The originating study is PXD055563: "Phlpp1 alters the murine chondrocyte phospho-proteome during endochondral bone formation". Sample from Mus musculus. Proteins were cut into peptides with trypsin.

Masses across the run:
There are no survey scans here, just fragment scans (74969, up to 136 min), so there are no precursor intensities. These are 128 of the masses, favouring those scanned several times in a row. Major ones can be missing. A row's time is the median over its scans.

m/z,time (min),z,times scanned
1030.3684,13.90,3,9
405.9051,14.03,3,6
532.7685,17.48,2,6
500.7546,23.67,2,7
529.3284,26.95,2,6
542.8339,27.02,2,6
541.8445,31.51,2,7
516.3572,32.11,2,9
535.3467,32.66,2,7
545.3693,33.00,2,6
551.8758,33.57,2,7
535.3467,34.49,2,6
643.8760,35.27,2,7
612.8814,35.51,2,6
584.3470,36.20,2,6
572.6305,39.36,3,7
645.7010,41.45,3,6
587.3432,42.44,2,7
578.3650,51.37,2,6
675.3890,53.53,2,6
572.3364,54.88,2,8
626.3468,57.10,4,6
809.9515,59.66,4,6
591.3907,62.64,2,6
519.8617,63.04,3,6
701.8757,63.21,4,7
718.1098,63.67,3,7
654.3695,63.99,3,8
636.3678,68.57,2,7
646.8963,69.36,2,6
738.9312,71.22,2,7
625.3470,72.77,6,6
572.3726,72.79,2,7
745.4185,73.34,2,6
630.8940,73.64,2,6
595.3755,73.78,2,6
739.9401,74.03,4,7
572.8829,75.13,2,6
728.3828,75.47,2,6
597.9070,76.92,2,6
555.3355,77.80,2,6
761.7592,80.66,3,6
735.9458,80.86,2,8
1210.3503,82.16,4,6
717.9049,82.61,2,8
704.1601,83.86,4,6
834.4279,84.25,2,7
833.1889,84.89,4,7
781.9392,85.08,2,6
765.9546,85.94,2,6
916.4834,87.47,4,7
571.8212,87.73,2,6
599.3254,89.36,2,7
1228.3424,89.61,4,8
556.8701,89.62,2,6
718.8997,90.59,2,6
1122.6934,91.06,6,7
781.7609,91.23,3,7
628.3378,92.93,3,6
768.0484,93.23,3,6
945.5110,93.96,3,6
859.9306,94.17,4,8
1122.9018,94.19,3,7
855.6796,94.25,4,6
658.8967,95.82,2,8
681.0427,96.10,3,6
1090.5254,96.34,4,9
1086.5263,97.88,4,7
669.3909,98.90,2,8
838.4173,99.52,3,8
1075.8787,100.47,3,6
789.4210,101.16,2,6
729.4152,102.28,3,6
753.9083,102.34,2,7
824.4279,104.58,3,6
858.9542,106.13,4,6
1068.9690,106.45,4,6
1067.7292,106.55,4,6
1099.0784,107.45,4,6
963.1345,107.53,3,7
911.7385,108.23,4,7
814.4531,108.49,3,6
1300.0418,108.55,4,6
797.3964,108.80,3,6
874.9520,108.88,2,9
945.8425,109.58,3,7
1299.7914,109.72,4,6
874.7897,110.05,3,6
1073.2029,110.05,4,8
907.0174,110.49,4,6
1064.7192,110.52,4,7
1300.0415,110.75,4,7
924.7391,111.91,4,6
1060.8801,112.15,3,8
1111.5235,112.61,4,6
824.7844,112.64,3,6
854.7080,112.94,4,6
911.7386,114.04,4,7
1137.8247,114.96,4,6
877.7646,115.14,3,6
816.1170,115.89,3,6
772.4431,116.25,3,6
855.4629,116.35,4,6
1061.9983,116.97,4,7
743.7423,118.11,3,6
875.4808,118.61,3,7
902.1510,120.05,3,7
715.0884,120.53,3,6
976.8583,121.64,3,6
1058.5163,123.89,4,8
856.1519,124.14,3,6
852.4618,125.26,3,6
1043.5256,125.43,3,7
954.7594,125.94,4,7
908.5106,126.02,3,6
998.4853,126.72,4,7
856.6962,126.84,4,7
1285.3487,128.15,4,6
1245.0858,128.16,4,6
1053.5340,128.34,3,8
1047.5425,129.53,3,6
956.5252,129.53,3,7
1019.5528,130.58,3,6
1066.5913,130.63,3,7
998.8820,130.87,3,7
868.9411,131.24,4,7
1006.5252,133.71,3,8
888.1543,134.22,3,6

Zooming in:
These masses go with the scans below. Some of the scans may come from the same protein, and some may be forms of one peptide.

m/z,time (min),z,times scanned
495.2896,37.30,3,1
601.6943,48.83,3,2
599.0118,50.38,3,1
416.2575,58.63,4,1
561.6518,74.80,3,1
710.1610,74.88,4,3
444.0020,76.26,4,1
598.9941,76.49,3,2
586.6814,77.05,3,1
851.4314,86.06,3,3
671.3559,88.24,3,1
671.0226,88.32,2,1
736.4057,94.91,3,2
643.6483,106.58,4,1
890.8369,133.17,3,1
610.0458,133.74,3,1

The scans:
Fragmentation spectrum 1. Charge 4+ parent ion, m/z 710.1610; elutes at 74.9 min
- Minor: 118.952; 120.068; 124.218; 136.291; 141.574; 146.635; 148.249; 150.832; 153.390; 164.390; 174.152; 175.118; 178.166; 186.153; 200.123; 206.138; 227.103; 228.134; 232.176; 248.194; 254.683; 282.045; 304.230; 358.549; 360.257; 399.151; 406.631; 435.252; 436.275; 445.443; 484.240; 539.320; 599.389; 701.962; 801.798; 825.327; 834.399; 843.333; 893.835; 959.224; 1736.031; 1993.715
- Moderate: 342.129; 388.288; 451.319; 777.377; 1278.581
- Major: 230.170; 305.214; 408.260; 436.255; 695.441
Plausible peptides:
1. [TMTpro]-MPEDGLSEDK[TMTpro]K[TMTpro]PFK[TMTpro]: 90%
From: Caldesmon 1 (Cald1, E9QA15)
Interpreted peaks: 227.103: internal PE, 305.214: tag ion, 342.129: internal PED, 399.151: internal PEDG, 408.260: a1, 436.255: b1, 451.319: y1, 695.441: y3, 777.377: b4, 834.399: b5, 1278.581: b9

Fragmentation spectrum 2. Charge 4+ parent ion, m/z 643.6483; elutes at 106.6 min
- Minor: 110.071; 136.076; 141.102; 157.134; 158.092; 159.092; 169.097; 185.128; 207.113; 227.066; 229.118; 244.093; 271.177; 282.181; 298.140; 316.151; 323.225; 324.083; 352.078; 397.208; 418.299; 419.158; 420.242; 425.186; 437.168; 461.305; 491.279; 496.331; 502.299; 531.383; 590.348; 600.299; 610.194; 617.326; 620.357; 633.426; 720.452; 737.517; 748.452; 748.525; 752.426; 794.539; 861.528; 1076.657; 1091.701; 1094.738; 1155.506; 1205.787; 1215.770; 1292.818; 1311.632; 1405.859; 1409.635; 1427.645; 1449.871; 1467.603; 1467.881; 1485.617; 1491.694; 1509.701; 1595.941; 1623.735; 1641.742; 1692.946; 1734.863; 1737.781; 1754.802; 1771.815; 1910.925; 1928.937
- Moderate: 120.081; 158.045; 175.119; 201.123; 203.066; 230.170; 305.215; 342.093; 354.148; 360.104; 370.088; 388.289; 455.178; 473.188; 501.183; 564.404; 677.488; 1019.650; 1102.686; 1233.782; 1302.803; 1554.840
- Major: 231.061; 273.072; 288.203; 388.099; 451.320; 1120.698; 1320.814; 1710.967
Plausible peptides:
1. [TMTpro]-K[TMTpro]GPQTLSFQDIALLK[TMTpro]: 99%
From: ATP-dependent RNA helicase DHX29 (Dhx29, Q6PGC1)
Interpreted peaks: 120.081: immonium F, 305.215: tag ion, 451.320: y1, 564.404: y2, 677.488: y3, 737.517: b1, 748.525: y4, 794.539: b2, 1019.650: b4, 1102.686: b5-18, 1120.698: b5, 1205.787: a6, 1215.770: b6-18, 1233.782: b6, 1292.818: a7, 1302.803: b7-18, 1320.814: b7, 1449.871: b8-18, 1467.881: b8, 1595.941: b9, 1692.946: b10-18, 1710.967: b10

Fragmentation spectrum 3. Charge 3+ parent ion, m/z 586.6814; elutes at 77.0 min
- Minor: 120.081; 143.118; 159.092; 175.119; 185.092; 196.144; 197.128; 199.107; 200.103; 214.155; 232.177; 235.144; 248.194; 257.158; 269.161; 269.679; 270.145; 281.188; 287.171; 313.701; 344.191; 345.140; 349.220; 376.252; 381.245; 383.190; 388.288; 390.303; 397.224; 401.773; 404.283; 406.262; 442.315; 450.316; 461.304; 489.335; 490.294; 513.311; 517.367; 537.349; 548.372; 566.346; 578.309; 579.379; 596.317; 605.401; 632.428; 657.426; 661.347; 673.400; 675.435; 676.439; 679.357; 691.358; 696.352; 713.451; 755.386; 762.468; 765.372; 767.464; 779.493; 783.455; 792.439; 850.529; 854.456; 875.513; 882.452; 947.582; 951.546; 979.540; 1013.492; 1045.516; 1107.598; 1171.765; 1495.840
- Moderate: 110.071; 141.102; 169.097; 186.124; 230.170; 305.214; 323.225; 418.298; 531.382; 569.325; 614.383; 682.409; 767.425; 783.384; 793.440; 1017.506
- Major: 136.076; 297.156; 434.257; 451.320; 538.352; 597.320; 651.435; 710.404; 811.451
Plausible peptides:
1. [TMTpro]-EYITPAQISK[TMTpro]: 99%
From: E3 UFM1-protein ligase 1 (Ufl1, Q8CCJ3)
Interpreted peaks: 136.076: immonium Y, 141.102: internal PA-28, 169.097: internal PA, 199.107: internal TP, 200.103: internal AQ, 269.679: y2^2, 270.145: internal TPA, 297.156: internal PAQ, 305.214: tag ion, 381.245: y4-18^2, 406.262: a1, 434.257: b1, 451.320: y1, 538.352: y2, 569.325: a2, 597.320: b2, 651.435: y3, 682.409: a3, 710.404: b3, 762.468: y4-17, 779.493: y4, 783.455: a4, 793.440: b4-18, 811.451: b4, 850.529: y5, 947.582: y6, 951.546: a6, 979.540: b6, 1107.598: b7

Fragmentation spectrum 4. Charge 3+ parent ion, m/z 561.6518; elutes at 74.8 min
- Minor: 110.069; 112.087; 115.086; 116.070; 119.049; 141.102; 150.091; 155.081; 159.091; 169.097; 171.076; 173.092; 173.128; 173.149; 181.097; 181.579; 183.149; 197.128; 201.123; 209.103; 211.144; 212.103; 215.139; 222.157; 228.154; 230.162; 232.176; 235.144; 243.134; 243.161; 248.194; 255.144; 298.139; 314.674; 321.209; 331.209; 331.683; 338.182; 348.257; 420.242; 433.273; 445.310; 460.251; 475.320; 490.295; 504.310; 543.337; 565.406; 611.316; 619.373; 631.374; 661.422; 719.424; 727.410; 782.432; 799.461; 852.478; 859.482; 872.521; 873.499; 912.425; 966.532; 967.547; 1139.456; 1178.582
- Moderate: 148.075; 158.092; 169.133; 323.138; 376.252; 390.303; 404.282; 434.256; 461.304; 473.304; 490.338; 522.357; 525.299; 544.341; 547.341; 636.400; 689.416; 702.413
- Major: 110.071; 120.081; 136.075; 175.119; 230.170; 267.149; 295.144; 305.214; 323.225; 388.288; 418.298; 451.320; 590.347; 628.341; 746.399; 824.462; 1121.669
Plausible peptides:
1. [TMTpro]-PAASDLPVPAEGVR: 99%
From: Caldesmon 1 (Cald1, E9QA15)
Interpreted peaks: 112.087: immonium R-17, 158.092: y1-17, 175.119: y1, 305.214: tag ion, 314.674: y6^2, 331.209: y3, 445.310: a2, 460.251: y4, 473.304: b2, 544.341: b3, 611.316: y6-17, 628.341: y6, 631.374: b4, 727.410: y7, 746.399: b5, 824.462: y8, 859.482: b6

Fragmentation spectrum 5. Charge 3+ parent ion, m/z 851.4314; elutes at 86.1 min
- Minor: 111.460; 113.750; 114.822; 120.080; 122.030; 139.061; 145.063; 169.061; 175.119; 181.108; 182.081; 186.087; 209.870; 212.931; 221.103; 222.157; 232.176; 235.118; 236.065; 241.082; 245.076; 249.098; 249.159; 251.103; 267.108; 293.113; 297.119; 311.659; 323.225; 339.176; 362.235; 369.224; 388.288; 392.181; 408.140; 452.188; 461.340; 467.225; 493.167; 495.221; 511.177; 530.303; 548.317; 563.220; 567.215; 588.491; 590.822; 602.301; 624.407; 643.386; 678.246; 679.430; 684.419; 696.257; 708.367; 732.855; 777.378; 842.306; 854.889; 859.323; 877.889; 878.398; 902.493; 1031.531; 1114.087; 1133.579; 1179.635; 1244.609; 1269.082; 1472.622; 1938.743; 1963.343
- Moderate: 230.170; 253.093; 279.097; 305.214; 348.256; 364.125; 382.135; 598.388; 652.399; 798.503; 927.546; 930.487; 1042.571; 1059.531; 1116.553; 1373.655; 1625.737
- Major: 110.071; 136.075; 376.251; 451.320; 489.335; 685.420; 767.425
Plausible peptides:
1. [TMTpro]-ALYDYEGQEHDELSFK[TMTpro]: 99%
From: Protein kinase C and casein kinase substrate in neurons protein 2 (Pacsin2, Q9WVE8)
Interpreted peaks: 110.071: immonium H, 120.080: immonium F, 136.075: immonium Y, 186.087: internal GQ, 245.076: internal DE, 249.098: internal EH-18, 251.103: internal YD-28, 253.093: internal HD, 267.108: internal EH, 279.097: internal YD, 293.113: internal YE, 305.214: tag ion, 348.256: a1, 364.125: internal EHD-18, 376.251: b1, 382.135: internal EHD, 392.181: internal LYD, 408.140: internal DYE, 451.320: y1, 452.188: internal GQEH, 461.340: a2, 489.335: b2, 495.221: internal HDEL, 511.177: internal EHDE, 598.388: y2, 624.407: a3, 652.399: b3, 685.420: y3, 767.425: b4, 798.503: y4, 877.889: b12^2, 878.398: b12^2+i, 902.493: a5, 927.546: y5, 930.487: b5, 1031.531: a6, 1042.571: y6, 1059.531: b6, 1116.553: b7, 1179.635: y7, 1244.609: b8, 1373.655: b9, 1625.737: b11

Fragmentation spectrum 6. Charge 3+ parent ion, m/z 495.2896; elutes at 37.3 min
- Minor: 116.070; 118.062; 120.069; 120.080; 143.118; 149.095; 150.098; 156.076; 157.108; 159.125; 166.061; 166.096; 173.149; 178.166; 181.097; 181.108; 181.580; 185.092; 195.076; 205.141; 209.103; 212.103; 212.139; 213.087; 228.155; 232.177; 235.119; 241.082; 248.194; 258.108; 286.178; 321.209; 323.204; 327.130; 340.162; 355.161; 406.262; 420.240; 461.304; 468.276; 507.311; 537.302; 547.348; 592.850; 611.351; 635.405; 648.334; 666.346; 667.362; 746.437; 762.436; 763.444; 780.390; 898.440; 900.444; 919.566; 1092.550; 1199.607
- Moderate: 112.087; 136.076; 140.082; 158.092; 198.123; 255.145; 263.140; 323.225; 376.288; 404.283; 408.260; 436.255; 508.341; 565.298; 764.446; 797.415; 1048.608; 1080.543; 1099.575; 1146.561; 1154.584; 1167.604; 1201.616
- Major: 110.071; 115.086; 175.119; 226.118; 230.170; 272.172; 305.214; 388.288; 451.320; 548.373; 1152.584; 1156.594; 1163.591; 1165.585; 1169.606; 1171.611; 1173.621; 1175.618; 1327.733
Plausible peptides:
1. [TMTpro]-METNK[TMTpro]PR: 90%
From: ATP-dependent RNA helicase DHX29 (Dhx29, Q6PGC1)
Interpreted peaks: 112.087: immonium R-17, 157.108: y1-18, 158.092: y1-17, 175.119: y1, 255.145: y2-17, 272.172: y2, 305.214: tag ion, 408.260: a1, 436.255: b1, 537.302: a2, 565.298: b2, 648.334: b3-18, 666.346: b3, 780.390: b4, 919.566: y5, 1048.608: y6

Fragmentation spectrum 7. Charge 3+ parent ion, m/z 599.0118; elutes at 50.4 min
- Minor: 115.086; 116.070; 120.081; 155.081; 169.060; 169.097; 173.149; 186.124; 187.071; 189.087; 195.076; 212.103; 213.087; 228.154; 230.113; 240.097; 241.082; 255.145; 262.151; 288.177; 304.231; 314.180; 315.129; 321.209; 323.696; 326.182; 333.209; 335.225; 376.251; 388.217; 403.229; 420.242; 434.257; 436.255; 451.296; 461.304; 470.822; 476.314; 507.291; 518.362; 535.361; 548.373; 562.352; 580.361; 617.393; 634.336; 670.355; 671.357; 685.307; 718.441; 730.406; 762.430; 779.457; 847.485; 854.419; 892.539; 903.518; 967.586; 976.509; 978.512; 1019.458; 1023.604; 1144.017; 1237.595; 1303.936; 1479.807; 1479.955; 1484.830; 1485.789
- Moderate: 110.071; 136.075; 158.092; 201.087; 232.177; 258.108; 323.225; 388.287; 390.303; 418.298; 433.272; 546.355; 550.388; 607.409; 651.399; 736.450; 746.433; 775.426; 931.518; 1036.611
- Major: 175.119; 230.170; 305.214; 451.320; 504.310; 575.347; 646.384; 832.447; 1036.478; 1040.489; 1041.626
Plausible peptides:
1. [TMTpro]-QAAAEGVQEGVK[TMTpro]: 99%
From: Unique cartilage matrix-associated protein (Ucma, Q14BU0)
Interpreted peaks: 240.097: internal AEG-18, 258.108: internal AEG, 305.214: tag ion, 315.129: internal QEG, 433.272: b1, 451.320: y1, 476.314: a2, 504.310: b2, 550.388: y2, 575.347: b3, 607.409: y3, 646.384: b4, 718.441: y4-18, 736.450: y4, 775.426: b5, 832.447: b6, 847.485: y5-17, 903.518: a7, 931.518: b7

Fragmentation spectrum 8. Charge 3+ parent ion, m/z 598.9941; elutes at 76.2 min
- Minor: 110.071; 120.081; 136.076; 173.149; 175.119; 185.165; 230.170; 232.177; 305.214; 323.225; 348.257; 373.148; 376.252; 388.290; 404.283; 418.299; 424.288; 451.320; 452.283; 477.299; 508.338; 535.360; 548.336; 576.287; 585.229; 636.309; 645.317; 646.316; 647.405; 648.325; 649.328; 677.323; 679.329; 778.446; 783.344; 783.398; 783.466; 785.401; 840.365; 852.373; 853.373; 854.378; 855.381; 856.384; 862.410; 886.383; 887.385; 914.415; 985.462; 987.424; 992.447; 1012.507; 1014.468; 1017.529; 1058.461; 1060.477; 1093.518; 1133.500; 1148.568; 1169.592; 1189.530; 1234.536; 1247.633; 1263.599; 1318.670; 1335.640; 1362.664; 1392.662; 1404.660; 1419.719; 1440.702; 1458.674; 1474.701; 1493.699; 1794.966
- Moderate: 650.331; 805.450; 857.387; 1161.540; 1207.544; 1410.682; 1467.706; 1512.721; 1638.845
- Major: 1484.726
Plausible peptides:
1. [TMTpro]-ATAVMPDGQFK[TMTpro] + a sodium ion in place of a proton (+21.982 Da) (site open): 40%
From: Peroxiredoxin-1 (Prdx1, P35700), if the peptide is right
Interpreted peaks: 120.081: immonium F, 305.214: tag ion, 348.257: a1, 376.252: b1, 451.320: y1, 477.299: b2, 548.336: b3, 647.405: b4, 778.446: b5, 783.466: y4, 1012.507: b7, 1017.529: y6, 1148.568: y7, 1247.633: y8, 1318.670: y9, 1419.719: y10, 1794.966: prec

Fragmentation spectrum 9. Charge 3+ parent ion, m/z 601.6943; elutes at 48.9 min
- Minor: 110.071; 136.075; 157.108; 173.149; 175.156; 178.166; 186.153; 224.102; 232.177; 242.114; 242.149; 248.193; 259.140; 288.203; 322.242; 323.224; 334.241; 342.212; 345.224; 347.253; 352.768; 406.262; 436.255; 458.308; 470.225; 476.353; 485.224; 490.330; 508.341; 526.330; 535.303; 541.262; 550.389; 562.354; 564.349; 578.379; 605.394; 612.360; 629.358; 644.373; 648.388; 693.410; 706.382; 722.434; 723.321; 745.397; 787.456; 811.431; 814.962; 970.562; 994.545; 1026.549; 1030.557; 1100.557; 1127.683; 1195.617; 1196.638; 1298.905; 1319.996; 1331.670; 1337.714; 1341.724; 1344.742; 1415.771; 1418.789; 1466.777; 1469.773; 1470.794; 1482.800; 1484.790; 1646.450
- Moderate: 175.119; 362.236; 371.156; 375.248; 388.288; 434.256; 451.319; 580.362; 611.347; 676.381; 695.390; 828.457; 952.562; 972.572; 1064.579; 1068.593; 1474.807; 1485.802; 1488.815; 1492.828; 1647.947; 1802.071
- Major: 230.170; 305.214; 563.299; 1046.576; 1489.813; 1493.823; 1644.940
Plausible peptides:
1. [TMTpro]-EEIK[TMTpro]DEK[TMTpro]: 99%
From: Caldesmon 1 (Cald1, E9QA15)
Interpreted peaks: 305.214: tag ion, 406.262: a1, 434.256: b1, 451.319: y1, 535.303: a2, 562.354: y2-18, 563.299: b2, 564.349: y4^2, 580.362: y2, 612.360: b5^2, 648.388: a3, 676.381: b3, 695.390: y3, 1127.683: y4

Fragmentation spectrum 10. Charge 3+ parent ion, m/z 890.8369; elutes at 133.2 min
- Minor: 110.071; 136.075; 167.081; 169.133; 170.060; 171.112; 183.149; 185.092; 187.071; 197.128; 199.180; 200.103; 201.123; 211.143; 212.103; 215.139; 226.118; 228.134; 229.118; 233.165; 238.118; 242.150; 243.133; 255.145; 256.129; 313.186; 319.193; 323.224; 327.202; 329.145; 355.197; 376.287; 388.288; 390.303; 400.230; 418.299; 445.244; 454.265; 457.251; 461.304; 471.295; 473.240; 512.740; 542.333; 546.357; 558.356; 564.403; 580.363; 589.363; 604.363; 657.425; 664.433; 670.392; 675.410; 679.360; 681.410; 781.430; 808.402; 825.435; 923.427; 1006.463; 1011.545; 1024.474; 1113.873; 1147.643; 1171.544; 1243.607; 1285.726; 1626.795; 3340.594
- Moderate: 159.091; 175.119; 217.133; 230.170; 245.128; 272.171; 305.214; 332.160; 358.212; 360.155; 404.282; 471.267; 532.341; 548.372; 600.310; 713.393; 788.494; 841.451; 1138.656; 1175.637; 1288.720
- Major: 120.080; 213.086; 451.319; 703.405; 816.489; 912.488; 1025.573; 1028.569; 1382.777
Plausible peptides:
1. [TMTpro]-VGAGNLPDFLPFLLAQIEAQPR: 99%
From: Cullin-associated NEDD8-dissociated protein 2 (Cand2, Q6ZQ73)
Interpreted peaks: 120.080: immonium F, 175.119: y1, 183.149: internal LP-28, 185.092: internal PD-28, 200.103: internal AQ, 211.143: internal LP, 213.086: internal PD, 215.139: internal IE-28, 217.133: internal PF-28, 226.118: internal QP, 228.134: internal NL, 242.150: internal QI, 243.133: internal IE, 245.128: internal PF, 255.145: y2-17, 272.171: y2, 305.214: tag ion, 313.186: internal LAQ, 329.145: internal EAQ, 358.212: internal FLP, 360.155: internal PDF, 376.287: a1, 400.230: y3, 404.282: b1, 461.304: b2, 471.267: y4, 471.295: internal LPFL, 473.240: internal LPDF, 532.341: b3, 542.333: internal PFLLA, 589.363: b4, 600.310: y5, 670.392: internal PFLLAQ, 675.410: a5, 703.405: b5, 713.393: y6, 788.494: a6, 816.489: b6, 841.451: y7, 912.488: y8, 1011.545: b8-17, 1025.573: y9, 1028.569: b8, 1138.656: y10, 1147.643: a9, 1175.637: b9, 1285.726: y11, 1288.720: b10, 1382.777: y12

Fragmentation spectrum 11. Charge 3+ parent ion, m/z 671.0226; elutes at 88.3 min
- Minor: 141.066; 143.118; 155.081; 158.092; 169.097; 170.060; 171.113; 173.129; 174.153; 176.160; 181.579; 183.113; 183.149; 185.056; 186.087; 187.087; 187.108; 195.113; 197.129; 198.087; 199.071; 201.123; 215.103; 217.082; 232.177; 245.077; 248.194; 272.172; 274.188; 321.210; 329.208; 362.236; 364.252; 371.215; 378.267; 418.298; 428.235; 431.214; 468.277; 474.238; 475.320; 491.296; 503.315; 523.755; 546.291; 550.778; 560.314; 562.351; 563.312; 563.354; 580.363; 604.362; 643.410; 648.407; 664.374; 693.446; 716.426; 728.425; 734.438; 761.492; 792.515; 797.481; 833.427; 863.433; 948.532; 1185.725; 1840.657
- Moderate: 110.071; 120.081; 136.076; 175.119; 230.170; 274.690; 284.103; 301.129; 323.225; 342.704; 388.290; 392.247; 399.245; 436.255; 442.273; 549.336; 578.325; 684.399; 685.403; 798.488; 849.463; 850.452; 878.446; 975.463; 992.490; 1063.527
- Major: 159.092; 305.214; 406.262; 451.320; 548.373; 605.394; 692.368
Plausible peptides:
1. [TMTpro]-SWNWNAVDEGPK[TMTpro]: 99%
From: Plasma alpha-L-fucosidase (Fuca2, Q99KR8)
Interpreted peaks: 143.118: internal AV-28, 155.081: internal GP, 158.092: internal NA-28, 159.092: immonium W, 171.113: internal AV, 186.087: internal NA, 187.108: internal VD-28, 215.103: internal VD, 217.082: internal DE-28, 245.077: internal DE, 274.690: y2^2, 301.129: internal WN, 305.214: tag ion, 364.252: a1, 392.247: b1, 451.320: y1, 548.373: y2, 560.314: b2-18, 578.325: b2, 605.394: y3, 664.374: a3, 692.368: b3, 716.426: y4-18, 734.438: y4, 849.463: y5, 850.452: a4, 878.446: b4, 948.532: y6, 975.463: b5-17, 992.490: b5, 1063.527: b6

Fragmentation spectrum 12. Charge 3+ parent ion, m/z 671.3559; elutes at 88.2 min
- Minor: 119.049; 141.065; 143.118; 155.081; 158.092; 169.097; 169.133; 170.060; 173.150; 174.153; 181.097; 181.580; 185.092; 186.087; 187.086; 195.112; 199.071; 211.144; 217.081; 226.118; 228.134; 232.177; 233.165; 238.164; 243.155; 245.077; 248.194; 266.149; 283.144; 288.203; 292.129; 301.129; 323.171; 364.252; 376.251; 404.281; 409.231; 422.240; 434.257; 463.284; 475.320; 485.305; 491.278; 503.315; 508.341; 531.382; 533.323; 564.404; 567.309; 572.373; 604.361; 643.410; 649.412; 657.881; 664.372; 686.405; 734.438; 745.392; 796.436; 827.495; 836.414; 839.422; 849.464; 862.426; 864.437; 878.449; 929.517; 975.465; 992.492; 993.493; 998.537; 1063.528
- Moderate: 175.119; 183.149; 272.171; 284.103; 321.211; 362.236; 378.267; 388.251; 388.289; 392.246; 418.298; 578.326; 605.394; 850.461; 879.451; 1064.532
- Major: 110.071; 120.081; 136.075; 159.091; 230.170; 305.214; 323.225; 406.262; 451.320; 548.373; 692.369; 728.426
Plausible peptides:
1. [TMTpro]-SWNWNAVDEGPK[TMTpro] at M+1: 99%
From: Plasma alpha-L-fucosidase (Fuca2, Q99KR8)
Interpreted peaks: 159.091: immonium W, 305.214: tag ion, 364.252: a1, 392.246: b1, 451.320: y1, 548.373: y2, 567.309: y8^2, 578.326: b2, 605.394: y3, 664.372: a3, 692.369: b3, 734.438: y4, 849.464: y5, 850.461: y5+i, 878.449: b4, 879.451: b4+i, 975.465: b5-17, 992.492: b5, 993.493: b5+i, 1063.528: b6, 1064.532: b6+i

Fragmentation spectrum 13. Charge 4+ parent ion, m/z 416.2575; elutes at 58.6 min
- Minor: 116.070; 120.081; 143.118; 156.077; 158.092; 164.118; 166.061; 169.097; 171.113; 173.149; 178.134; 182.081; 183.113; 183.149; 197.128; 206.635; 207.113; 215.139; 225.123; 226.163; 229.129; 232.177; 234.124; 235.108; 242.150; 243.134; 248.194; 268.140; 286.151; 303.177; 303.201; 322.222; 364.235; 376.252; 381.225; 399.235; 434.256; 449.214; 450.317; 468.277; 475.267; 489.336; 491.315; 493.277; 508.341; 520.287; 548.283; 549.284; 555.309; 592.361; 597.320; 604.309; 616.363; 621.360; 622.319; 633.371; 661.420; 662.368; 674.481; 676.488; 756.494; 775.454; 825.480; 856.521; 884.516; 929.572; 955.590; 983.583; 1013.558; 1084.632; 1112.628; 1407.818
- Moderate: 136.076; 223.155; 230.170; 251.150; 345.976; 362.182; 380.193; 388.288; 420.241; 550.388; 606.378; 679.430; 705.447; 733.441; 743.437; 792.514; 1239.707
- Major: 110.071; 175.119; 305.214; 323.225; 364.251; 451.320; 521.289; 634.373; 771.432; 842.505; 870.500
Plausible peptides:
1. [TMTpro]-VSELHLEVK[TMTpro]: 99%
From: Protein kinase C and casein kinase substrate in neurons protein 2 (Pacsin2, Q9WVE8)
Interpreted peaks: 110.071: immonium H, 226.163: y1^2, 305.214: tag ion, 362.182: internal ELH-18, 364.235: internal LHL, 380.193: internal ELH, 451.320: y1, 491.315: b2, 493.277: internal ELHL, 550.388: y2, 592.361: a3, 621.360: y8-17^2, 661.420: y3-18, 679.430: y3, 705.447: a4, 733.441: b4, 792.514: y4, 842.505: a5, 870.500: b5, 929.572: y5, 955.590: a6, 983.583: b6, 1084.632: a7, 1112.628: b7

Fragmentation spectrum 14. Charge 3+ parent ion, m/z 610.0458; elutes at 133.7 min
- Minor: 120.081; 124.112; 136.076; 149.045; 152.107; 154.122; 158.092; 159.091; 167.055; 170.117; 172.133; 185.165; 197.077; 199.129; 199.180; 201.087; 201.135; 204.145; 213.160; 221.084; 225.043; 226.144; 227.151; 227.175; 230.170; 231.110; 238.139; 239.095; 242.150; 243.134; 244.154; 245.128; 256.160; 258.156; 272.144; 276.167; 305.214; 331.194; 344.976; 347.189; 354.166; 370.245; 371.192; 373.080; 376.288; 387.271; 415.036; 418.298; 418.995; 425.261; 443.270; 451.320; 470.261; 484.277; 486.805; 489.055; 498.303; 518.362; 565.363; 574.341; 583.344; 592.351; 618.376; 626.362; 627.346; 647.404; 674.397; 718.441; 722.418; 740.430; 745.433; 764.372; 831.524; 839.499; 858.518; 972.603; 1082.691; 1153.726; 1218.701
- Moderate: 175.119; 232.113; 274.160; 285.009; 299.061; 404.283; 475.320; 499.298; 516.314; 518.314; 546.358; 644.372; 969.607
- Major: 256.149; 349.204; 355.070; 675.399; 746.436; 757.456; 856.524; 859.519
Plausible peptides:
1. [TMTpro]-VAAEALLVLQELVR: 99%
From: Cullin-associated NEDD8-dissociated protein 2 (Cand2, Q6ZQ73)
Interpreted peaks: 158.092: y1-17, 175.119: y1, 185.165: internal LV-28, 199.180: internal LL-28, 201.087: internal AE, 213.160: internal LV, 227.175: internal LL, 242.150: internal LQ, 243.134: internal EL, 305.214: tag ion, 370.245: y3-17, 371.192: internal LQE, 376.288: a1, 387.271: y3, 404.283: b1, 470.261: internal VLQE, 475.320: b2, 484.277: internal LQEL, 498.303: y4-18, 516.314: y4, 518.362: a3, 546.358: b3, 626.362: y5-18, 627.346: y5-17, 644.372: y5, 647.404: a4, 675.399: b4, 718.441: a5, 740.430: y6-17, 746.436: b5, 757.456: y6, 831.524: a6, 839.499: y7-17, 856.524: y7, 859.519: b6, 969.607: y8, 972.603: b7, 1082.691: y9, 1153.726: y10

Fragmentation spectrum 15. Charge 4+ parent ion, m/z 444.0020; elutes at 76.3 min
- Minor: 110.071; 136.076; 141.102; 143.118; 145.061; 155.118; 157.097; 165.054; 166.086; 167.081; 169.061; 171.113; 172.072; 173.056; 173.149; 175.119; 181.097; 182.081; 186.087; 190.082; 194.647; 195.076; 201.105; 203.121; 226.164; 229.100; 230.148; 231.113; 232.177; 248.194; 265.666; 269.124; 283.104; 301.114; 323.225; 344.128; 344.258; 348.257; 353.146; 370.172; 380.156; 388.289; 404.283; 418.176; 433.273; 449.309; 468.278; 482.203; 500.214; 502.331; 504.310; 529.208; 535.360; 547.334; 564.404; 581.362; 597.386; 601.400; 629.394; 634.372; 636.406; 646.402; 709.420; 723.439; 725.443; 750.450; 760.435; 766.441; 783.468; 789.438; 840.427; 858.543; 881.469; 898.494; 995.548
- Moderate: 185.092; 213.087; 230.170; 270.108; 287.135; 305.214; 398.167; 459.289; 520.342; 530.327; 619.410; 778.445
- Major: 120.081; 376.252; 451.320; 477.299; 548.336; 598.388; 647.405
Plausible peptides:
1. [TMTpro]-ATAVMPDGQFK[TMTpro]: 99%
From: Peroxiredoxin-1 (Prdx1, P35700)
Interpreted peaks: 120.081: immonium F, 143.118: internal AV-28, 145.061: internal DG-28, 171.113: internal AV, 173.056: internal DG, 185.092: internal PD-28, 186.087: internal GQ, 201.105: internal MP-28, 213.087: internal PD, 226.164: y1^2, 229.100: internal MP, 270.108: internal PDG, 301.114: internal DGQ, 305.214: tag ion, 344.128: internal MPD, 348.257: a1, 376.252: b1, 398.167: internal PDGQ, 449.309: a2, 451.320: y1, 459.289: b2-18, 477.299: b2, 520.342: a3, 530.327: b3-18, 548.336: b3, 581.362: y2-17, 598.388: y2, 619.410: a4, 629.394: b4-18, 647.405: b4, 709.420: y3-17, 750.450: a5, 760.435: b5-18, 766.441: y4-17, 778.445: b5, 783.468: y4, 881.469: y5-17, 898.494: y5, 995.548: y6

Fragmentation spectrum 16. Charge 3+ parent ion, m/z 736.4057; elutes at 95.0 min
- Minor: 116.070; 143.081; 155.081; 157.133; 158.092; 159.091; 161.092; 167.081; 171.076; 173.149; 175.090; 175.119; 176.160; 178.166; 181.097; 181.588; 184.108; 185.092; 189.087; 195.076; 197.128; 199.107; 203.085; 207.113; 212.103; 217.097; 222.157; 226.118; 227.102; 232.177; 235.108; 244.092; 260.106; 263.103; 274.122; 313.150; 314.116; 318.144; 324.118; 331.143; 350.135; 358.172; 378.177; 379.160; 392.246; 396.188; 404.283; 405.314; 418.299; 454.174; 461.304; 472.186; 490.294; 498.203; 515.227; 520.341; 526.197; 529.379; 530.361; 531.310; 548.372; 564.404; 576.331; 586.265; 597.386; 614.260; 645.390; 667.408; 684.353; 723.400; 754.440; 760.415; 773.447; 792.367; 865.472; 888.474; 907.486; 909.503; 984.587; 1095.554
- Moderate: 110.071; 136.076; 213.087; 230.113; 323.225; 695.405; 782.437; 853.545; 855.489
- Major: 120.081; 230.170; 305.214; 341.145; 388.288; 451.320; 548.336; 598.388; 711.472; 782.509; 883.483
Plausible peptides:
1. TSFDK[TMTpro]PDQMAALFK[TMTpro]: 99%
From: Nck-associated protein 1 (Nckap1, P28660)
Interpreted peaks: 120.081: immonium F, 161.092: a2, 171.076: b2-18, 189.087: b2, 274.122: internal MAA, 305.214: tag ion, 318.144: b3-18, 331.143: internal QMA, 341.145: internal PDQ, 350.135: internal SFD, 451.320: y1, 472.186: internal PDQM, 598.388: y2, 614.260: internal PDQMAA, 645.390: internal DK[TMTpro]P, 695.405: internal FDK[TMTpro], 711.472: y3, 760.415: internal DK[TMTpro]PD, 773.447: internal K[TMTpro]PDQ, 782.437: internal SFDK[TMTpro], 782.509: y4, 853.545: y5, 855.489: a5, 865.472: b5-18, 883.483: b5, 984.587: y6, 1095.554: b7

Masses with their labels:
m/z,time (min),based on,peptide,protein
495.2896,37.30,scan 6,[TMTpro]-METNK[TMTpro]PR,Dhx29
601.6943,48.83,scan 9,[TMTpro]-EEIK[TMTpro]DEK[TMTpro],Cald1
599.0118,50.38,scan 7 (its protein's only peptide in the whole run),[TMTpro]-QAAAEGVQEGVK[TMTpro],Ucma (rests on one peptide)
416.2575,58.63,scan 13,[TMTpro]-VSELHLEVK[TMTpro],Pacsin2
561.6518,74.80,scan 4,[TMTpro]-PAASDLPVPAEGVR,Cald1
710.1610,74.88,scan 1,[TMTpro]-MPEDGLSEDK[TMTpro]K[TMTpro]PFK[TMTpro],Cald1
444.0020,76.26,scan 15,[TMTpro]-ATAVMPDGQFK[TMTpro],Prdx1
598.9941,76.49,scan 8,"[TMTpro]-ATAVMPDGQFK[TMTpro] plus a sodium ion in place of a proton (+21.982 Da), site not determined (only a guess)","Prdx1, if the peptide is right"
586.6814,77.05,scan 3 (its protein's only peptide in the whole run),[TMTpro]-EYITPAQISK[TMTpro],Ufl1 (rests on one peptide)
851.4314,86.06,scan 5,[TMTpro]-ALYDYEGQEHDELSFK[TMTpro],Pacsin2
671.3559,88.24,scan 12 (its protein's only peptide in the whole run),[TMTpro]-SWNWNAVDEGPK[TMTpro] at M+1,Fuca2 (rests on one peptide)
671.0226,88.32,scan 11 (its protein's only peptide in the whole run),[TMTpro]-SWNWNAVDEGPK[TMTpro],Fuca2 (rests on one peptide)
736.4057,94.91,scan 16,TSFDK[TMTpro]PDQMAALFK[TMTpro],Nckap1
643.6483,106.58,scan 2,[TMTpro]-K[TMTpro]GPQTLSFQDIALLK[TMTpro],Dhx29
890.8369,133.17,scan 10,[TMTpro]-VGAGNLPDFLPFLLAQIEAQPR,Cand2
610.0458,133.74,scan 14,[TMTpro]-VAAEALLVLQELVR,Cand2

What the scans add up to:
- Scans 1, 4 and 9: 3 peptides of Caldesmon 1 (Cald1, E9QA15). These scans cover residues 438-444, 598-611 and 672-685 of its 768 residues.
- Scans 2 and 6: 2 peptides of ATP-dependent RNA helicase DHX29 (Dhx29, Q6PGC1). These scans cover residues 480-486 and 1199-1213 of its 1365 residues.
- Scans 5 and 13: 2 peptides of Protein kinase C and casein kinase substrate in neurons protein 2 (Pacsin2, Q9WVE8). These scans cover residues 93-101 and 433-448 of its 486 residues.
- Scans 10 and 14: 2 peptides of Cullin-associated NEDD8-dissociated protein 2 (Cand2, Q6ZQ73). These scans cover residues 536-549 and 887-908 of its 1235 residues.